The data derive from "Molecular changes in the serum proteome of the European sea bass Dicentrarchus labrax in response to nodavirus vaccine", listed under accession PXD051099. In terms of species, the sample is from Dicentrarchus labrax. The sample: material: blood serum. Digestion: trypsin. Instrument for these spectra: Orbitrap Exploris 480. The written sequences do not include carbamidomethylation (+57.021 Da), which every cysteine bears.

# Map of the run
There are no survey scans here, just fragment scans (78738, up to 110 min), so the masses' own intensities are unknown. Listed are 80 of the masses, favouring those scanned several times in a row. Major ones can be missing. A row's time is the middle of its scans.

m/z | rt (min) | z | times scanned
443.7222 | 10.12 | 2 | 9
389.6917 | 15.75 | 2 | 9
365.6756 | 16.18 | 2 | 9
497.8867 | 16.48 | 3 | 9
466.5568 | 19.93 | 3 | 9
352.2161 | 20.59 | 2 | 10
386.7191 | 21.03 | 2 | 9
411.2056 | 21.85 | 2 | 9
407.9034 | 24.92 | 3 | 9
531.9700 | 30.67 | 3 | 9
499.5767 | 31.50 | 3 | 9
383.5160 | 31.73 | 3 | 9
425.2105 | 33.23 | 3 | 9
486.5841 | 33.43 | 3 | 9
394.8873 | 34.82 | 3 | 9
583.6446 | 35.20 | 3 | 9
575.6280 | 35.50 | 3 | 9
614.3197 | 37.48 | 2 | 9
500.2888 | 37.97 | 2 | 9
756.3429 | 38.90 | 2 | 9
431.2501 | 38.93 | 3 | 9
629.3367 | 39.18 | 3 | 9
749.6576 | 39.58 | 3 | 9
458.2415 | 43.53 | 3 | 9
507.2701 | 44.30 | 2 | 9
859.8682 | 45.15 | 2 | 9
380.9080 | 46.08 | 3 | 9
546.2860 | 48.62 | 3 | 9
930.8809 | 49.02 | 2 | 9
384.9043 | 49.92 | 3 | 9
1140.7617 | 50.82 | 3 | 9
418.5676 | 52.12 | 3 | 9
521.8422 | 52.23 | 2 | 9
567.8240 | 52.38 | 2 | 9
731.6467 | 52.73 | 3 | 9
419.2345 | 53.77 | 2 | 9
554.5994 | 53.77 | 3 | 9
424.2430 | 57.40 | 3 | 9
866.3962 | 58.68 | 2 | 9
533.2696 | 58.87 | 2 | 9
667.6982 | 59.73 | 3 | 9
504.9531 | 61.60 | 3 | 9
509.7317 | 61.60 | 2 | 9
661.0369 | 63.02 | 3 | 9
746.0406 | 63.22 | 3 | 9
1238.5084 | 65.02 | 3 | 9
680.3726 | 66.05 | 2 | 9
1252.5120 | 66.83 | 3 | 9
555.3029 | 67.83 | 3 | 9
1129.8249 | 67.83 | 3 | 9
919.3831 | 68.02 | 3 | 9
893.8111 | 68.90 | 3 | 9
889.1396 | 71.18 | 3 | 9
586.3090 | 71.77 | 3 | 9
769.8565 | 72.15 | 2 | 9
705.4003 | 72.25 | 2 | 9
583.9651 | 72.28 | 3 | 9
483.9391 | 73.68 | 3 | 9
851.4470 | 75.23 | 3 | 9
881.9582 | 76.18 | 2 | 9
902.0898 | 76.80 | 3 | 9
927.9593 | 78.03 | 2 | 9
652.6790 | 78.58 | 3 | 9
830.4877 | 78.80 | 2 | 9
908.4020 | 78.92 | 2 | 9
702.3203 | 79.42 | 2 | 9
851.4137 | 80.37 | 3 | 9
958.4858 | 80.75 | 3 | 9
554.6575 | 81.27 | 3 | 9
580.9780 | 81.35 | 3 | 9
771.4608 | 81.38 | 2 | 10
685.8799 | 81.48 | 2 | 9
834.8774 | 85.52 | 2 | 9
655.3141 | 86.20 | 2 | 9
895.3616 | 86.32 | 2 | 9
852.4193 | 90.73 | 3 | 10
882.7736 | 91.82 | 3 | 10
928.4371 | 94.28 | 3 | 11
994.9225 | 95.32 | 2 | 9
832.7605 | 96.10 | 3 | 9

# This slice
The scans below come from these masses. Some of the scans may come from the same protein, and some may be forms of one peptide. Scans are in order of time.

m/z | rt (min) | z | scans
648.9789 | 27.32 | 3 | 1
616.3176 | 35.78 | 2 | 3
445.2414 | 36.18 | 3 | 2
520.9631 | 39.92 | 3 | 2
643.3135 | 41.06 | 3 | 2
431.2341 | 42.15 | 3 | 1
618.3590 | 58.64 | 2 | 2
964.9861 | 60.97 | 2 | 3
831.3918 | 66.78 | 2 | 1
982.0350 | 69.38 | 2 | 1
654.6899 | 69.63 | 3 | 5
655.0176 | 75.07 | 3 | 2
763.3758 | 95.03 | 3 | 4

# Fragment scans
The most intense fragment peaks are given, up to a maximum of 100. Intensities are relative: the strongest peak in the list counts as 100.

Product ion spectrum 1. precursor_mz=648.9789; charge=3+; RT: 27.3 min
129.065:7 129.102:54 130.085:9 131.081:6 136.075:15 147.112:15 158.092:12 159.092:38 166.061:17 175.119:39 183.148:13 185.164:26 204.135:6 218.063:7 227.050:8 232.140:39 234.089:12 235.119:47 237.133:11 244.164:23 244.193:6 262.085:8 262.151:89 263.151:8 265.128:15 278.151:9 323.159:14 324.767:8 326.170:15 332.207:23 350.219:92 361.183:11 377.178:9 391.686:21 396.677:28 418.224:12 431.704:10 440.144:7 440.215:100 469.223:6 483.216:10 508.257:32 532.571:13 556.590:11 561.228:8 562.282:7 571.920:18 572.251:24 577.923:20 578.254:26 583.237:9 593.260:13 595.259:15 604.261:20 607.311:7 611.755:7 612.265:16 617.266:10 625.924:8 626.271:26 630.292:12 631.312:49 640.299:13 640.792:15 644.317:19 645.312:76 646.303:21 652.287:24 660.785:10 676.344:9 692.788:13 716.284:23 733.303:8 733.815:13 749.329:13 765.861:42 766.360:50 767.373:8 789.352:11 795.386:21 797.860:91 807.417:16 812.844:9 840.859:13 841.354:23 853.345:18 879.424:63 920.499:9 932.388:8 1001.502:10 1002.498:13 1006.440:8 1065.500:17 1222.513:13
Likeliest peptide: LVHPLDQM[Oxidation]DPHHFEGR at M+1
Confidence in the match: very high, 99%
Protein: Apolipoprotein M (A0A8P4K815)
Matched peaks: y1-17 158.092, y1 175.119, a2 185.164, y2 232.140, y5^2 323.159, internal-PLD 326.170, b3-18 332.207, b3 350.219, y3 361.183, y6^2 391.686, y7-17^2 431.704, y7^2 440.215, y4 508.257, y14^3 577.923, y14^3 isotope 578.254, y10-18^2 626.271, y5 645.312, y11-64^2 660.785, y11^2 692.788, y12^2 749.329, y13-64^2 765.861, y13-64^2 isotope 766.360, y13-17^2 789.352, y13^2 797.860, y7 879.424, b9-64 1001.502, b9-64 isotope 1002.498, b9 1065.500

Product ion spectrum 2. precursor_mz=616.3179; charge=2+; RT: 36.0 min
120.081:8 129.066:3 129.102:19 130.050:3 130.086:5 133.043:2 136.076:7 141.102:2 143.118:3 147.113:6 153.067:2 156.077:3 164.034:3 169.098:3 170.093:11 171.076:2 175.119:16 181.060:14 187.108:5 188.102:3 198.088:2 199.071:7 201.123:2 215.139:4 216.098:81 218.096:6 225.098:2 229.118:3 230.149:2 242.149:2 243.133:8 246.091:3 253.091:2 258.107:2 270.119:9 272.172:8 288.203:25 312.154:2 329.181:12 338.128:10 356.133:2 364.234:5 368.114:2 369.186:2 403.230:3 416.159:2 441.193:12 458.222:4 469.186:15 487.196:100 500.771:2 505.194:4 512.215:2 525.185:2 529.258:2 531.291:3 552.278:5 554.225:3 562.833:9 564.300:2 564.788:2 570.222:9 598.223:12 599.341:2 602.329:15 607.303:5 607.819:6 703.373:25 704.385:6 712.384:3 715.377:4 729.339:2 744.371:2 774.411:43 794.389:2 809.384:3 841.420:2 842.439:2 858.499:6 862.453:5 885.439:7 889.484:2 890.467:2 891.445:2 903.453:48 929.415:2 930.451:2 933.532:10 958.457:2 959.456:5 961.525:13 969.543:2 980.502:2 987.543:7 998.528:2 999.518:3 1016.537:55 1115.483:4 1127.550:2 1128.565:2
Likeliest peptide: SQLEATAQDLR
Confidence in the match: very high, 99%
Protein: Apolipoprotein Eb (A0A8C4DAF8)
Matched peaks: y1 175.119, a2 188.102, b2-18 198.088, b2-17 199.071, internal-DL-28 201.123, internal-LE-28 215.139, b2 216.098, internal-DL 229.118, internal-QL 242.149, internal-LE 243.133, y2 288.203, b3-17 312.154, b3 329.181, y3 403.230, b4 458.222, b5 529.258, y4 531.291, y5 602.329, y6 703.373, y7 774.411, y8-18 885.439, y8 903.453, y9-18 998.528, y9-17 999.518, y9 1016.537

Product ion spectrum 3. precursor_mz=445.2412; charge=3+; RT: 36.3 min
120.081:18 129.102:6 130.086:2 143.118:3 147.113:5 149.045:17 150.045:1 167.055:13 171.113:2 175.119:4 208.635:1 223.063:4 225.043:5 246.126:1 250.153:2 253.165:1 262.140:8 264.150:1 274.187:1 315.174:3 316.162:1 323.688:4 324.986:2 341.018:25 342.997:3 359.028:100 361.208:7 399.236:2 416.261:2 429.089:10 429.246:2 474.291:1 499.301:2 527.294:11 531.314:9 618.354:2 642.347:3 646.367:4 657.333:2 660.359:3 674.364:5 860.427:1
Likeliest peptide: IREQFEGIVDK
Confidence in the match: very high, 99%
Protein: Apolipoprotein Eb (A0A8C4DAF8)
Matched peaks: F immonium 120.081, y1-18 129.102, y1-17 130.086, y1 147.113, b2-17 253.165, y2 262.140, b4^2 264.150, y3 361.208, b3 399.236, y4 474.291, a4 499.301, b4 527.294, y5 531.314, y6-18 642.347, a5 646.367, b5-17 657.333, y6 660.359, b5 674.364, b7 860.427

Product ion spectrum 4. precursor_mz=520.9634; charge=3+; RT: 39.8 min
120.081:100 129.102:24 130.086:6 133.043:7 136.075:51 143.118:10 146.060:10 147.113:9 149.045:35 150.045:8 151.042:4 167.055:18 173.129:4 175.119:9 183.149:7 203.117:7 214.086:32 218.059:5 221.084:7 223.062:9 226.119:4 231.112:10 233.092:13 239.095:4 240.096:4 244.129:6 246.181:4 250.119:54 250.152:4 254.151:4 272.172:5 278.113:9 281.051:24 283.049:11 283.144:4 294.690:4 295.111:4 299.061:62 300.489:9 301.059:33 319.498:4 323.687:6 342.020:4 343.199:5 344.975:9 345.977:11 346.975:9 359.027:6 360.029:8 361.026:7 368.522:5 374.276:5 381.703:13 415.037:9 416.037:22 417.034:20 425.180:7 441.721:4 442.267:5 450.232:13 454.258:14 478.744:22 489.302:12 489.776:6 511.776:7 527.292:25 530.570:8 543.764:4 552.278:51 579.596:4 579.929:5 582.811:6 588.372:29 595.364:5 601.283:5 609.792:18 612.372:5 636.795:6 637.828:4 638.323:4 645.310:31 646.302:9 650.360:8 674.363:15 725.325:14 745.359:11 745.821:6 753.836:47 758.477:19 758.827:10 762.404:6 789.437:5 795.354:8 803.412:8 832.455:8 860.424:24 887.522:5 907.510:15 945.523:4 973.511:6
Compared with scan 3, this peptide measures about 227.17 Da heavier. Recurring here: scan 3's b4, b5, b7 and y1. Shifted by that mass: scan 3's y2 to 489.302 (y4 here), y3 to 588.372 (y5 here), y5 to 758.477 (y7 here), y6 to 887.522 (y8 here).
Likeliest peptide: IREQFEGIVDKVK
Confidence in the match: very high, 99%
Protein: Apolipoprotein Eb (A0A8C4DAF8)
Matched peaks: F immonium 120.081, y1-18 129.102, y1-17 130.086, y1 147.113, y2 246.181, y5^2 294.690, internal-VDK 343.199, y3 374.276, internal-VDKV 442.267, b8-17^2 478.744, y4 489.302, b4 527.292, y5 588.372, y11-17^2 637.828, b5 674.363, y7 758.477, b6 803.412, b7 860.424, y8 887.522, b8 973.511

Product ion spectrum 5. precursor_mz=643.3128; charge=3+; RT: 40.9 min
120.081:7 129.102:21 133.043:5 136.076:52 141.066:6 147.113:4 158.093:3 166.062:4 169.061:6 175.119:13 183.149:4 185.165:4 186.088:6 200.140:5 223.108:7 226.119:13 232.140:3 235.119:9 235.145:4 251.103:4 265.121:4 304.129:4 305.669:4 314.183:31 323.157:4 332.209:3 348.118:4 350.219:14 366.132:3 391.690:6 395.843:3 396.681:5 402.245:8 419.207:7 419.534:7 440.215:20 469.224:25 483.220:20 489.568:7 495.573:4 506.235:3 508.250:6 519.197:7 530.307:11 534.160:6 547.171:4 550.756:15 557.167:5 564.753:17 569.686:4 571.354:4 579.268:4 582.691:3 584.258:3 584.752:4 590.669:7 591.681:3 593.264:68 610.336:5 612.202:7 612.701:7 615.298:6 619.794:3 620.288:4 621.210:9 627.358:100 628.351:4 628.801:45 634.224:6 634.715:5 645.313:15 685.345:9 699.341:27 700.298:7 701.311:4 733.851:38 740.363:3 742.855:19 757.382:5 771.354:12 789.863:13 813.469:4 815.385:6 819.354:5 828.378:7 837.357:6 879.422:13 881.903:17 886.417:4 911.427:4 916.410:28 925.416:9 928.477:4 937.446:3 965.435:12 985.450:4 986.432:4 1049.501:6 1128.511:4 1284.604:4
Likeliest peptide: LVHPLDQMDPHHFEGR
Confidence in the match: high, 90%
Protein: Apolipoprotein M (A0A8P4K815)
Matched peaks: F immonium 120.081, y1-17 158.093, y1 175.119, a2 185.165, y2 232.140, y5^2 323.157, b3-18 332.209, b3 350.219, y6^2 391.690, y7^2 440.215, y4 508.250, y5 645.313, y13^2 789.863, y7 879.422, b9 1049.501

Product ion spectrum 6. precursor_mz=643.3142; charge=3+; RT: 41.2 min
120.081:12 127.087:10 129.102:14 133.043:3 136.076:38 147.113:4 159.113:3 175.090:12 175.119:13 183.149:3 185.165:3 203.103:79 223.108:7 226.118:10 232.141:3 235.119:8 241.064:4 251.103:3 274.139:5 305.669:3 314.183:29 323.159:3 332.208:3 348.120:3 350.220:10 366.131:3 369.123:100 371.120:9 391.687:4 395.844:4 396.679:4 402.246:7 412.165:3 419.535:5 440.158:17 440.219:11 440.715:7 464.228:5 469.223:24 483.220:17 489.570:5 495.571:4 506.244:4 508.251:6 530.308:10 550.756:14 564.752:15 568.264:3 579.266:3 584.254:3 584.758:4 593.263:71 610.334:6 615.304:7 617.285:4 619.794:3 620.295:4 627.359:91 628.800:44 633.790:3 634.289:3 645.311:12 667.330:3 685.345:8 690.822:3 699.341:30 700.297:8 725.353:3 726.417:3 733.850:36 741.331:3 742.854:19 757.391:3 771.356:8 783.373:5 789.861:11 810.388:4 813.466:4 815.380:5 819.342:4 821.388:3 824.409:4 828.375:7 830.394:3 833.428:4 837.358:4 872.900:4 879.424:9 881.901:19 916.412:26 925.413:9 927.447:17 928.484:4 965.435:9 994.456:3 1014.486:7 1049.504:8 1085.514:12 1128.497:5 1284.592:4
The same precursor as scan 5 and at about the same time. The peaks in common include that scan's y2, y4, y5, y5^2, y6^2, y7, y7^2 and y13^2.
Likeliest peptide: LVHPLDQMDPHHFEGR
Confidence in the match: high, 90%
Protein: Apolipoprotein M (A0A8P4K815)
Matched peaks: F immonium 120.081, y1 175.119, a2 185.165, y2 232.141, y5^2 323.159, b3-18 332.208, b3 350.220, y6^2 391.687, y7^2 440.219, y4 508.251, y5 645.311, y12^2 741.331, y13^2 789.861, y7 879.424, y8 994.456, b9 1049.504
Probably co-isolated: AMASPYVEEYK (2+, m/z 644.30): y1 147.113, y4 568.264, y5 667.330, y6 830.394, y7 927.447, y8 1014.486, y9 1085.514

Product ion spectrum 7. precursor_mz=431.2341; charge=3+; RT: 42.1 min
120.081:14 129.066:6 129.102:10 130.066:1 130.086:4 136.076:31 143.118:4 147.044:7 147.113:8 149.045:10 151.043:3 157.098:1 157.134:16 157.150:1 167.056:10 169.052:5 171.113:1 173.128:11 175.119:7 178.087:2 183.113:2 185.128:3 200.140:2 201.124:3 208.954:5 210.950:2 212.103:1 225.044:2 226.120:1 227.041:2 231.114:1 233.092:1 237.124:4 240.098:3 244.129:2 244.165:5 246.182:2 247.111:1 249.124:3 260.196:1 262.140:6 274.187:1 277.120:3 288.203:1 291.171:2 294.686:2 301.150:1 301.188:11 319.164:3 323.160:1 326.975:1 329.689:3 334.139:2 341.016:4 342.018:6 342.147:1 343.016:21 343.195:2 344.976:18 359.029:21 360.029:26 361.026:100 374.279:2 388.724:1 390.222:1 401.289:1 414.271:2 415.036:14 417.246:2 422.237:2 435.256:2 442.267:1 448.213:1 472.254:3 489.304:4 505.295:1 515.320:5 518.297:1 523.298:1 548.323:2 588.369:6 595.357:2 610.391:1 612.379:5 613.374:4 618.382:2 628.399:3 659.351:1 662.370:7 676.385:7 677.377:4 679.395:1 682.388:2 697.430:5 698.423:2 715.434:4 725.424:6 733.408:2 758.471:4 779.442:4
Against scan 4, the neutral mass is about 269.19 Da lighter. Recurring here: that scan's y1, y2, y3, y4, y5, y5^2 and y7.
Likeliest peptide: EQFEGIVDKVK
Confidence in the match: moderate, 80%
Protein: Apolipoprotein Eb (A0A8C4DAF8), if the peptide is right
Matched peaks: F immonium 120.081, y1-18 129.102, y1-17 130.086, y1 147.113, b2-18 240.098, y2 246.182, y5^2 294.686, y3 374.279, y8-18^2 435.256, y4 489.304, y5 588.369, y7 758.471

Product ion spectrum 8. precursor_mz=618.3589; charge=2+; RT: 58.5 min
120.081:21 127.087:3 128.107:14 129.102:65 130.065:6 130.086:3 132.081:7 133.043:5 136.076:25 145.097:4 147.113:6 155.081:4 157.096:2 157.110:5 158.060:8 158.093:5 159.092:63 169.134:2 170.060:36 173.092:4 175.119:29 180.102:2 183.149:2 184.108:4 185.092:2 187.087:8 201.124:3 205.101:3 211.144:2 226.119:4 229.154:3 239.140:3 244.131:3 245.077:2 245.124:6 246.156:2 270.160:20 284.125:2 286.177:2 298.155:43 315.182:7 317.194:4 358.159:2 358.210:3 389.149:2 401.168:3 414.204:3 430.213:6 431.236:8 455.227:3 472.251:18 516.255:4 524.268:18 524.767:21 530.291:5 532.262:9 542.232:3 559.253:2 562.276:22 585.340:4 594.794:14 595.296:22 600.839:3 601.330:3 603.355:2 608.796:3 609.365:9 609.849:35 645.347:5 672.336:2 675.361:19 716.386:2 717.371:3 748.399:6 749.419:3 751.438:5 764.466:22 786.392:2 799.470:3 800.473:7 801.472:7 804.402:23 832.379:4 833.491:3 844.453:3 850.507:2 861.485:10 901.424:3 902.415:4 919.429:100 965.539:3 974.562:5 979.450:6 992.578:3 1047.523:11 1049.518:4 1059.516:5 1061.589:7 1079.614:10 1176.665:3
Likeliest peptide: RSLDLYLLSR
Confidence in the match: very high, 99%
Protein: Apolipoprotein M (A0A8P4K815)
Matched peaks: Y immonium 136.076, y1-18 157.110, y1-17 158.093, y1 175.119, y2-17 245.124, y5-18^2 317.194, y3-17 358.210, b4-17 455.227, b4 472.251, b5 585.340, p-17^2 609.849, b6 748.399, y6 764.466, a7 833.491, b7-17 844.453, b7 861.485, b8 974.562, y8 992.578, b9 1061.589, y9 1079.614

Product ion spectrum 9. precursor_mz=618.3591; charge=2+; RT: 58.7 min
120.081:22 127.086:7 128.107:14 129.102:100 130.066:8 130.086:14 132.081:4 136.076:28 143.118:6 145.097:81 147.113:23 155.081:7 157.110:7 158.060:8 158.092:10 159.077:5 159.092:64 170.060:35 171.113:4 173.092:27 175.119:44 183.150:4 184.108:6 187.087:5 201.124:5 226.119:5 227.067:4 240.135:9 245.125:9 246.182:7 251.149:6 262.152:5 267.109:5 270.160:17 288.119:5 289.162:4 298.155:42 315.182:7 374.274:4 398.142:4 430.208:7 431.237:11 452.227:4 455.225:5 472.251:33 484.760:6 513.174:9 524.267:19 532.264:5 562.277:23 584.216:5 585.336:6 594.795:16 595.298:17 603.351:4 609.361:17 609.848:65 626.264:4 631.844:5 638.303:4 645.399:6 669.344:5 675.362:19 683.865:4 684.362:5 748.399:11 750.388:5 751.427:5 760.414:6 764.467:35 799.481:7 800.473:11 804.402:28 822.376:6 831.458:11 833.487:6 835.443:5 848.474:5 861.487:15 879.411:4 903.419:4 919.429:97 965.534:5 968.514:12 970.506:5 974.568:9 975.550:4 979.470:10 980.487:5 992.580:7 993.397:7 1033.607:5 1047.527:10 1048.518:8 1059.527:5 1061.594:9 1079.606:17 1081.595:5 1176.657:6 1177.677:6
The same precursor as scan 8 and at about the same time. Shared peaks include that scan's b6, b7, b8, b9, y1, y6, y8 and y9.
Likeliest peptide: RSLDLYLLSR
Confidence in the match: very high, 99%
Protein: Apolipoprotein M (A0A8P4K815)
Matched peaks: Y immonium 136.076, y1-18 157.110, y1-17 158.092, y1 175.119, y2-17 245.125, y2 262.152, b4-17 455.225, b4 472.251, b5 585.336, p-18^2 609.361, p-17^2 609.848, b6 748.399, y6 764.467, a7 833.487, b7 861.487, b8 974.568, y8-17 975.550, y8 992.580, a9 1033.607, b9 1061.594, y9 1079.606

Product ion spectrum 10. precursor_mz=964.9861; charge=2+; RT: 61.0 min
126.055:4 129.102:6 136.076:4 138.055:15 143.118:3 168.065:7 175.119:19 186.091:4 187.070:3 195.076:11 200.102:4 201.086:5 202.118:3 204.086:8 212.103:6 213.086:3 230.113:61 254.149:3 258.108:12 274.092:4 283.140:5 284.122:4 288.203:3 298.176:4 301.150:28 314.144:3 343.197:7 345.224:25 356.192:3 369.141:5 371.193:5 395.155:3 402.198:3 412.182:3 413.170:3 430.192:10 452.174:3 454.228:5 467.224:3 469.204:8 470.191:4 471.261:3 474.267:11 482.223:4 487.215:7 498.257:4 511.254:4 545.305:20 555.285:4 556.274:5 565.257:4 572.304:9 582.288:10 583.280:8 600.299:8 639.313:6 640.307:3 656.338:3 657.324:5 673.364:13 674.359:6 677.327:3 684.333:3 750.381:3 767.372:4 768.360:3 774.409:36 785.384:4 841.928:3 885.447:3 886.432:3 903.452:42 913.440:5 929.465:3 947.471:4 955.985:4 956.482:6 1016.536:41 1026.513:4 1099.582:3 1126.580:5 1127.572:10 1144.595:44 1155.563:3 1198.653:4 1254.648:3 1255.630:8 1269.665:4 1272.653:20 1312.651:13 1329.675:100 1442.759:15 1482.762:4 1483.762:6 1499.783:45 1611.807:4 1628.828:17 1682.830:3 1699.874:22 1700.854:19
Likeliest peptide: TQAEGLGQQLETQAEGIR
Confidence in the match: very high, 99%
Protein: Apolipoprotein Eb (A0A8C4DAF8)
Matched peaks: y1 175.119, internal-EG 187.070, internal-QA 200.102, internal-AE 201.086, a2 202.118, b2-18 212.103, b2-17 213.086, b2 230.113, internal-AEG 258.108, b3-18 283.140, b3-17 284.122, y2 288.203, b3 301.150, internal-GQQ 314.144, y3 345.224, internal-GLGQ 356.192, internal-QLE 371.193, a4 402.198, b4-18 412.182, b4-17 413.170, b4 430.192, b5-18 469.204, b5-17 470.191, y4 474.267, b5 487.215, y5 545.305, a6 572.304, b6-18 582.288, b6 600.299, b7-18 639.313, y6-17 656.338, b7 657.324, y6 673.364, b8-18 767.372, y7 774.409, b8 785.384, y16-17^2 841.928, y8-18 885.447, y8-17 886.432, y8 903.452, b9 913.440, p-18^2 955.985, p-17^2 956.482, y9 1016.536, b10 1026.513, y10-18 1126.580, y10-17 1127.572, y10 1144.595, b11 1155.563, y11-18 1254.648, y11-17 1255.630, y11 1272.653, y12-17 1312.651, y12 1329.675, y13 1442.759, y14-17 1482.762, y14-17 isotope 1483.762, y14 1499.783, y15-17 1611.807, y15 1628.828, y16-17 1682.830, y16 1699.874

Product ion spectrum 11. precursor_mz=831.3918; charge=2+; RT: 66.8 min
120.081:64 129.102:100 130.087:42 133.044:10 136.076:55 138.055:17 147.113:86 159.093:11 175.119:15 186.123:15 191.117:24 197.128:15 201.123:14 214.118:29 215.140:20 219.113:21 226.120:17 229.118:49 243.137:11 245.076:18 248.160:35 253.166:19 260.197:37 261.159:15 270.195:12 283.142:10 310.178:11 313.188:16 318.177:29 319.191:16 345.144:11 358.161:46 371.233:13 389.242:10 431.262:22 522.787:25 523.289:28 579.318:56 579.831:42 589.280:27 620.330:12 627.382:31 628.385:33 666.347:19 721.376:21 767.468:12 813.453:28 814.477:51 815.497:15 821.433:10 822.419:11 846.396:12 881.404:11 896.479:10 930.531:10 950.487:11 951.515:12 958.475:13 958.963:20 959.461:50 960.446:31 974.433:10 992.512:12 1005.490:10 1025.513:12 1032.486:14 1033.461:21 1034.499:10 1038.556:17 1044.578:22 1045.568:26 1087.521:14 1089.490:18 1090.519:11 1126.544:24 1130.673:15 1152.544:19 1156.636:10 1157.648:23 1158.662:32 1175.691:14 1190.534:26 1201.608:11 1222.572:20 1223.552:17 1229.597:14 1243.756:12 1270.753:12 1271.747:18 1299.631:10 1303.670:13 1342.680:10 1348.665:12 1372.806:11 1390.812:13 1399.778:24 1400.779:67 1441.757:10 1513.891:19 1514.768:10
Likeliest peptide: IDELTEM[Oxidation]FSPYATK at M+1
Confidence in the match: very high, 99%
Protein: Apolipoprotein Eb (A0A8C4DAF8)
Matched peaks: F immonium 120.081, y1-18 129.102, y1-17 130.087, Y immonium 136.076, y1 147.113, a2 201.123, b2 229.118, y2 248.160, b3 358.161, y5 579.318, y6 666.347, y8 960.446, y9 1089.490, y10-64 1126.544, y10 1190.534

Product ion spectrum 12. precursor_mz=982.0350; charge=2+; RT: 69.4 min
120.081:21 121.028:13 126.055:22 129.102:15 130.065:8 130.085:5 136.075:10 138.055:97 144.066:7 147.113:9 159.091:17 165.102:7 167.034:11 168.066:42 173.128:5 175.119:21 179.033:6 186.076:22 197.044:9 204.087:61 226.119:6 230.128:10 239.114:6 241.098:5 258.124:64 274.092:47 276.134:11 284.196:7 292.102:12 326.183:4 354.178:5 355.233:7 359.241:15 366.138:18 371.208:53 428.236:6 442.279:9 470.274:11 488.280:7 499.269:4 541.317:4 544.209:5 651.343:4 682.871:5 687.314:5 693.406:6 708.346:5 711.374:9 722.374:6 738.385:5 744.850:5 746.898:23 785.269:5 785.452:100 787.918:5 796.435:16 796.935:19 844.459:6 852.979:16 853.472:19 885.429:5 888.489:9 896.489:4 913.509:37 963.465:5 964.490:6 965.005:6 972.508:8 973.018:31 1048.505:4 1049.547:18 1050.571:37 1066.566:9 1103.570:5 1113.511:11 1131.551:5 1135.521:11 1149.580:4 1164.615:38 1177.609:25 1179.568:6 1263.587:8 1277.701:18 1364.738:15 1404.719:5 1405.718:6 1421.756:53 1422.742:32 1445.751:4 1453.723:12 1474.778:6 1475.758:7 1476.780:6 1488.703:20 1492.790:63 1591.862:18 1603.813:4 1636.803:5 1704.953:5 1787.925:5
Likeliest peptide: WALVAGSLNHQPSIEALR at M+1
Confidence in the match: very high, 99%
Protein: Apolipoprotein M (A0A8P4K815)
Matched peaks: W immonium 159.091, y1 175.119, internal-QP 226.119, a2 230.128, b2 258.124, internal-ALV 284.196, internal-ALVA 355.233, y3 359.241, b3 371.208, a4 442.279, b4 470.274, y4 488.280, b5 541.317, y12^2 682.871, y13^2 711.374, y14-17^2 738.385, y14^2 746.898, y7 785.452, y15-17^2 787.918, y15^2 796.435, y15^2 isotope 796.935, y16-17^2 844.459, y16^2 852.979, y17^2 888.489, y8-17 896.489, y8 913.509, p-18^2 972.508, p-17^2 973.018, b10 1049.547, y9 1050.571, y10 1164.615, b11 1177.609, y11 1277.701, y12 1364.738, y13-17 1404.719, y13-17 isotope 1405.718, y13 1421.756, b14 1474.778, y14-17 1475.758, y14 1492.790, y15 1591.862, b15 1603.813, y16 1704.953, b17 1787.925

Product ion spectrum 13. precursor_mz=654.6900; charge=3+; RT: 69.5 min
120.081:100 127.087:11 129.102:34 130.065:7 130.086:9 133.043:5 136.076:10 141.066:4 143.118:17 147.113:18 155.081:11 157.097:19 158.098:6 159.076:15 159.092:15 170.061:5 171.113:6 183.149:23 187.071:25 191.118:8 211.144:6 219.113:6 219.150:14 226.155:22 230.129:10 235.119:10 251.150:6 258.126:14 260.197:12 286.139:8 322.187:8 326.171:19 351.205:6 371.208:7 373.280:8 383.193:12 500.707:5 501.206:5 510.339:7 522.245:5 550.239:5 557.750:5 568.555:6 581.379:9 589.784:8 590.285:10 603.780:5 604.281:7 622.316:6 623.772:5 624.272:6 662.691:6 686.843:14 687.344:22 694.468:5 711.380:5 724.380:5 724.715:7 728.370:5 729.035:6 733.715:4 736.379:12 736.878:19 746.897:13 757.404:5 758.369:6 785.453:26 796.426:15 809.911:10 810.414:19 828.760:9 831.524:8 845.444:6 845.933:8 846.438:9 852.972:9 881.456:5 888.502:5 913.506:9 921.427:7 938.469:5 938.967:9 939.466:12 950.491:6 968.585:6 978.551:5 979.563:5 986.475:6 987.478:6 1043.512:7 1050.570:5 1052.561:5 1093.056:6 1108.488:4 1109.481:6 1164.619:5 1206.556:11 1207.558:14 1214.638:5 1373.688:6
Likeliest peptide: WALVAGSLNHQPSIEALR
Confidence in the match: high, 90%
Protein: Apolipoprotein M (A0A8P4K815)
Matched peaks: W immonium 159.092, a2 230.129, b2 258.126, b3 371.208, y13^2 711.380, y14^2 746.897, y7 785.453, y15^2 796.426, y16^2 852.972, y17^2 888.502, y8 913.506, y9 1050.570, y10 1164.619

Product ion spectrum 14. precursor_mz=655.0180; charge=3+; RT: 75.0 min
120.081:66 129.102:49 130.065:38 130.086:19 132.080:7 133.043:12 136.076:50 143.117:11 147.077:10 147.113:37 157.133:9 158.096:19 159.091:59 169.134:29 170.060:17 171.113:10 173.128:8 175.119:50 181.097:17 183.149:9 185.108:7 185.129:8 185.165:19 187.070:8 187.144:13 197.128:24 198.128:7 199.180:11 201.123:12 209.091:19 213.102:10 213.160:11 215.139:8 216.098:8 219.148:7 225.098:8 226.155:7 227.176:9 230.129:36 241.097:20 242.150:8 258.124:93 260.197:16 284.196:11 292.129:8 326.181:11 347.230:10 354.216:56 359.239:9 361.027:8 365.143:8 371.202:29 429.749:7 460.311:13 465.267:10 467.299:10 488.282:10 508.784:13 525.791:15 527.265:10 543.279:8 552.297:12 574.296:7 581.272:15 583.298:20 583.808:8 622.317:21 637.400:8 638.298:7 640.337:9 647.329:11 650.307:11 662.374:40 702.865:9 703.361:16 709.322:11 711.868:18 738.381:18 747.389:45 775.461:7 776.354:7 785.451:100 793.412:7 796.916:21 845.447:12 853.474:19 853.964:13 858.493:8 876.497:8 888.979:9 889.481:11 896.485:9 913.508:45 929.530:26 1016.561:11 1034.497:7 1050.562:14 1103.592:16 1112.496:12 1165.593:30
Compared with scan 13, the neutral mass is about 0.98 Da heavier. Shared peaks include scan 13's b2, b3, y7, y8 and y9. Moved by the same mass, divided by the ion's charge: scan 13's y10 to 1165.593, y13^2 to 711.868, y14^2 to 747.389, y15^2 to 796.916, y16^2 to 853.474.
Likeliest peptide: WALVAGSLN[Deamidated]HQPSIEALR
Confidence in the match: very high, 99%
Protein: Apolipoprotein M (A0A8P4K815)
Matched peaks: W immonium 159.091, y1 175.119, internal-AGS 216.098, a2 230.129, b2 258.124, internal-ALV 284.196, y3 359.239, b3 371.202, y4 488.282, y9^2 525.791, y10-18^2 574.296, y10^2 583.298, y13-18^2 702.865, y13-17^2 703.361, y13^2 711.868, b14^2 738.381, y14^2 747.389, y7 785.451, y15^2 796.916, y16^2 853.474, y17^2 888.979, y17^2 isotope 889.481, y8-17 896.485, y8 913.508, y9 1050.562, y10 1165.593

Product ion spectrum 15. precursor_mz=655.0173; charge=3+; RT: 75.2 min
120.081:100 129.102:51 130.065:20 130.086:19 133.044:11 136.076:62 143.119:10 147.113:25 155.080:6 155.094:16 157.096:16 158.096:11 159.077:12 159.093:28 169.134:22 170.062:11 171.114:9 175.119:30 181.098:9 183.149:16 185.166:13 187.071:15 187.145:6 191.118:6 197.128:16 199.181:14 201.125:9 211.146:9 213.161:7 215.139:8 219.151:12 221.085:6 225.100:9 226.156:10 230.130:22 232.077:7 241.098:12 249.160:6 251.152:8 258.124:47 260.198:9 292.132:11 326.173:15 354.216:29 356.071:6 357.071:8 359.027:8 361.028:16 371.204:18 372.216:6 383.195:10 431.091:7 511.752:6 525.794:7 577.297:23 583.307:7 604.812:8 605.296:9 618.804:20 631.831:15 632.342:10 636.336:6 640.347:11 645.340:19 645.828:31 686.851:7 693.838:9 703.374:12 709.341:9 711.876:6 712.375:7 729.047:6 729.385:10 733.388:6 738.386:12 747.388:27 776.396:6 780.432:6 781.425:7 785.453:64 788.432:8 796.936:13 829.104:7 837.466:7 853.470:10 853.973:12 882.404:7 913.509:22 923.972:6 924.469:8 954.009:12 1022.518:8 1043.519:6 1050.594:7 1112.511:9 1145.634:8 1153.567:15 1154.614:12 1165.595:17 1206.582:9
The same precursor as scan 14 and at about the same time. The peaks in common include that scan's y7, y8, y9^2, y10, y10^2, y13^2, y14^2 and y16^2.
Likeliest peptide: WALVAGSLN[Deamidated]HQPSIEALR
Confidence in the match: very high, 98%
Protein: Apolipoprotein M (A0A8P4K815)
Matched peaks: W immonium 159.093, y1 175.119, a2 230.130, b2 258.124, b3 371.204, y9^2 525.794, y10^2 583.307, y13^2 711.876, y13^2 isotope 712.375, b14-18^2 729.385, b14^2 738.386, y14^2 747.388, b8-18 780.432, y7 785.453, y15^2 796.936, y16^2 853.470, y16^2 isotope 853.973, y8 913.509, y10 1165.595

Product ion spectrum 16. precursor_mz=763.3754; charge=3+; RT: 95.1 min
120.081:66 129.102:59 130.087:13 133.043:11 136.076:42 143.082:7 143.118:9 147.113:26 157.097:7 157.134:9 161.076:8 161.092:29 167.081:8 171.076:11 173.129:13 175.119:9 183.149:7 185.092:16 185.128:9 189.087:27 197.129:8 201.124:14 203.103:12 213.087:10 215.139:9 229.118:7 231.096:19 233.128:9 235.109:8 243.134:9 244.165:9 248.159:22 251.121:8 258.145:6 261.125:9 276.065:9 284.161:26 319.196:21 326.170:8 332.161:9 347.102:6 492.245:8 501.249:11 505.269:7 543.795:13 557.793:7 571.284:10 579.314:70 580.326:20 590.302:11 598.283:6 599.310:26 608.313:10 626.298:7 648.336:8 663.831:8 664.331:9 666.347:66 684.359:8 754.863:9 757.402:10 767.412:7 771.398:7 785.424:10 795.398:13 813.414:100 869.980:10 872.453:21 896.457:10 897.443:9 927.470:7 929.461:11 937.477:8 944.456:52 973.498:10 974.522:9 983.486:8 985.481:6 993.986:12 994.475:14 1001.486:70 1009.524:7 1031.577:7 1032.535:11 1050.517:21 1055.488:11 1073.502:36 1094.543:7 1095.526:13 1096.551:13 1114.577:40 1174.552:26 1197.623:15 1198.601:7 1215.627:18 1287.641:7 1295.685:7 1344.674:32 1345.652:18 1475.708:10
Likeliest peptide: TSLEGRIDELTEMFSPYATK
Confidence in the match: very high, 99%
Protein: Apolipoprotein Eb (A0A8C4DAF8)
Matched peaks: F immonium 120.081, y1-18 129.102, y1-17 130.087, Y immonium 136.076, y1 147.113, internal-SP-28 157.097, a2 161.092, internal-SP-18 167.081, b2-18 171.076, internal-SL-28 173.129, internal-SP 185.092, b2 189.087, internal-LT-18 197.129, internal-SL 201.124, internal-LT 215.139, internal-ID 229.118, internal-PY-28 233.128, internal-FS 235.109, internal-LE 243.134, y2 248.159, internal-PY 261.125, b3-18 284.161, y3 319.196, internal-FSP 332.161, b9-18^2 492.245, b9^2 501.249, b10^2 557.793, y5 579.314, b11-18^2 599.310, b11^2 608.313, y6-18 648.336, b12-18^2 663.831, b12-17^2 664.331, y6 666.347, y7-18 795.398, y7 813.414, b8 872.453, y16^2 929.461, y8 944.456, a9 973.498, b9-18 983.486, b17^2 985.481, y17^2 993.986, b9 1001.486, y18^2 1050.517, y9-18 1055.488, y9 1073.502, b10-18 1096.551, b10 1114.577, y10 1174.552, b11-18 1197.623, b11-17 1198.601, b11 1215.627, y11 1287.641, b12 1344.674, b13 1475.708

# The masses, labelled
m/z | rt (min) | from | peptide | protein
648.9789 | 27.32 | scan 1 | LVHPLDQM[Oxidation]DPHHFEGR at M+1 | Apolipoprotein M (A0A8P4K815)
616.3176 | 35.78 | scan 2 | SQLEATAQDLR | Apolipoprotein Eb (A0A8C4DAF8)
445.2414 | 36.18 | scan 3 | IREQFEGIVDK | Apolipoprotein Eb (A0A8C4DAF8)
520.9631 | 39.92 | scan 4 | IREQFEGIVDKVK | Apolipoprotein Eb (A0A8C4DAF8)
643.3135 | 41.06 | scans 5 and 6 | LVHPLDQMDPHHFEGR | Apolipoprotein M (A0A8P4K815)
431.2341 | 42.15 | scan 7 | EQFEGIVDKVK (uncertain) | Apolipoprotein Eb (A0A8C4DAF8), if the peptide is right
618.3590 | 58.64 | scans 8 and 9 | RSLDLYLLSR | Apolipoprotein M (A0A8P4K815)
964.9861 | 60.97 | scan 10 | TQAEGLGQQLETQAEGIR | Apolipoprotein Eb (A0A8C4DAF8)
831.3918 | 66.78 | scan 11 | IDELTEM[Oxidation]FSPYATK at M+1 | Apolipoprotein Eb (A0A8C4DAF8)
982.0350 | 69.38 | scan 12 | WALVAGSLNHQPSIEALR at M+1 | Apolipoprotein M (A0A8P4K815)
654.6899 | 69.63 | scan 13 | WALVAGSLNHQPSIEALR | Apolipoprotein M (A0A8P4K815)
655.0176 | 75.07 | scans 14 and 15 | WALVAGSLN[Deamidated]HQPSIEALR | Apolipoprotein M (A0A8P4K815)
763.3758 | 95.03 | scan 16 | TSLEGRIDELTEMFSPYATK | Apolipoprotein Eb (A0A8C4DAF8)

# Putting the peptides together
- Scans 1, 5, 6, 8, 9, 12, 13, 14 and 15: 3 peptides of Apolipoprotein M (A0A8P4K815). These scans cover residues 26-59 and 123-132 of its 179 residues.
- Scans 2, 3, 4, 10, 11 and 16: 6 peptides of Apolipoprotein Eb (A0A8C4DAF8). These scans cover residues 210-271 of its 276 residues. Scan 7 may belong here too.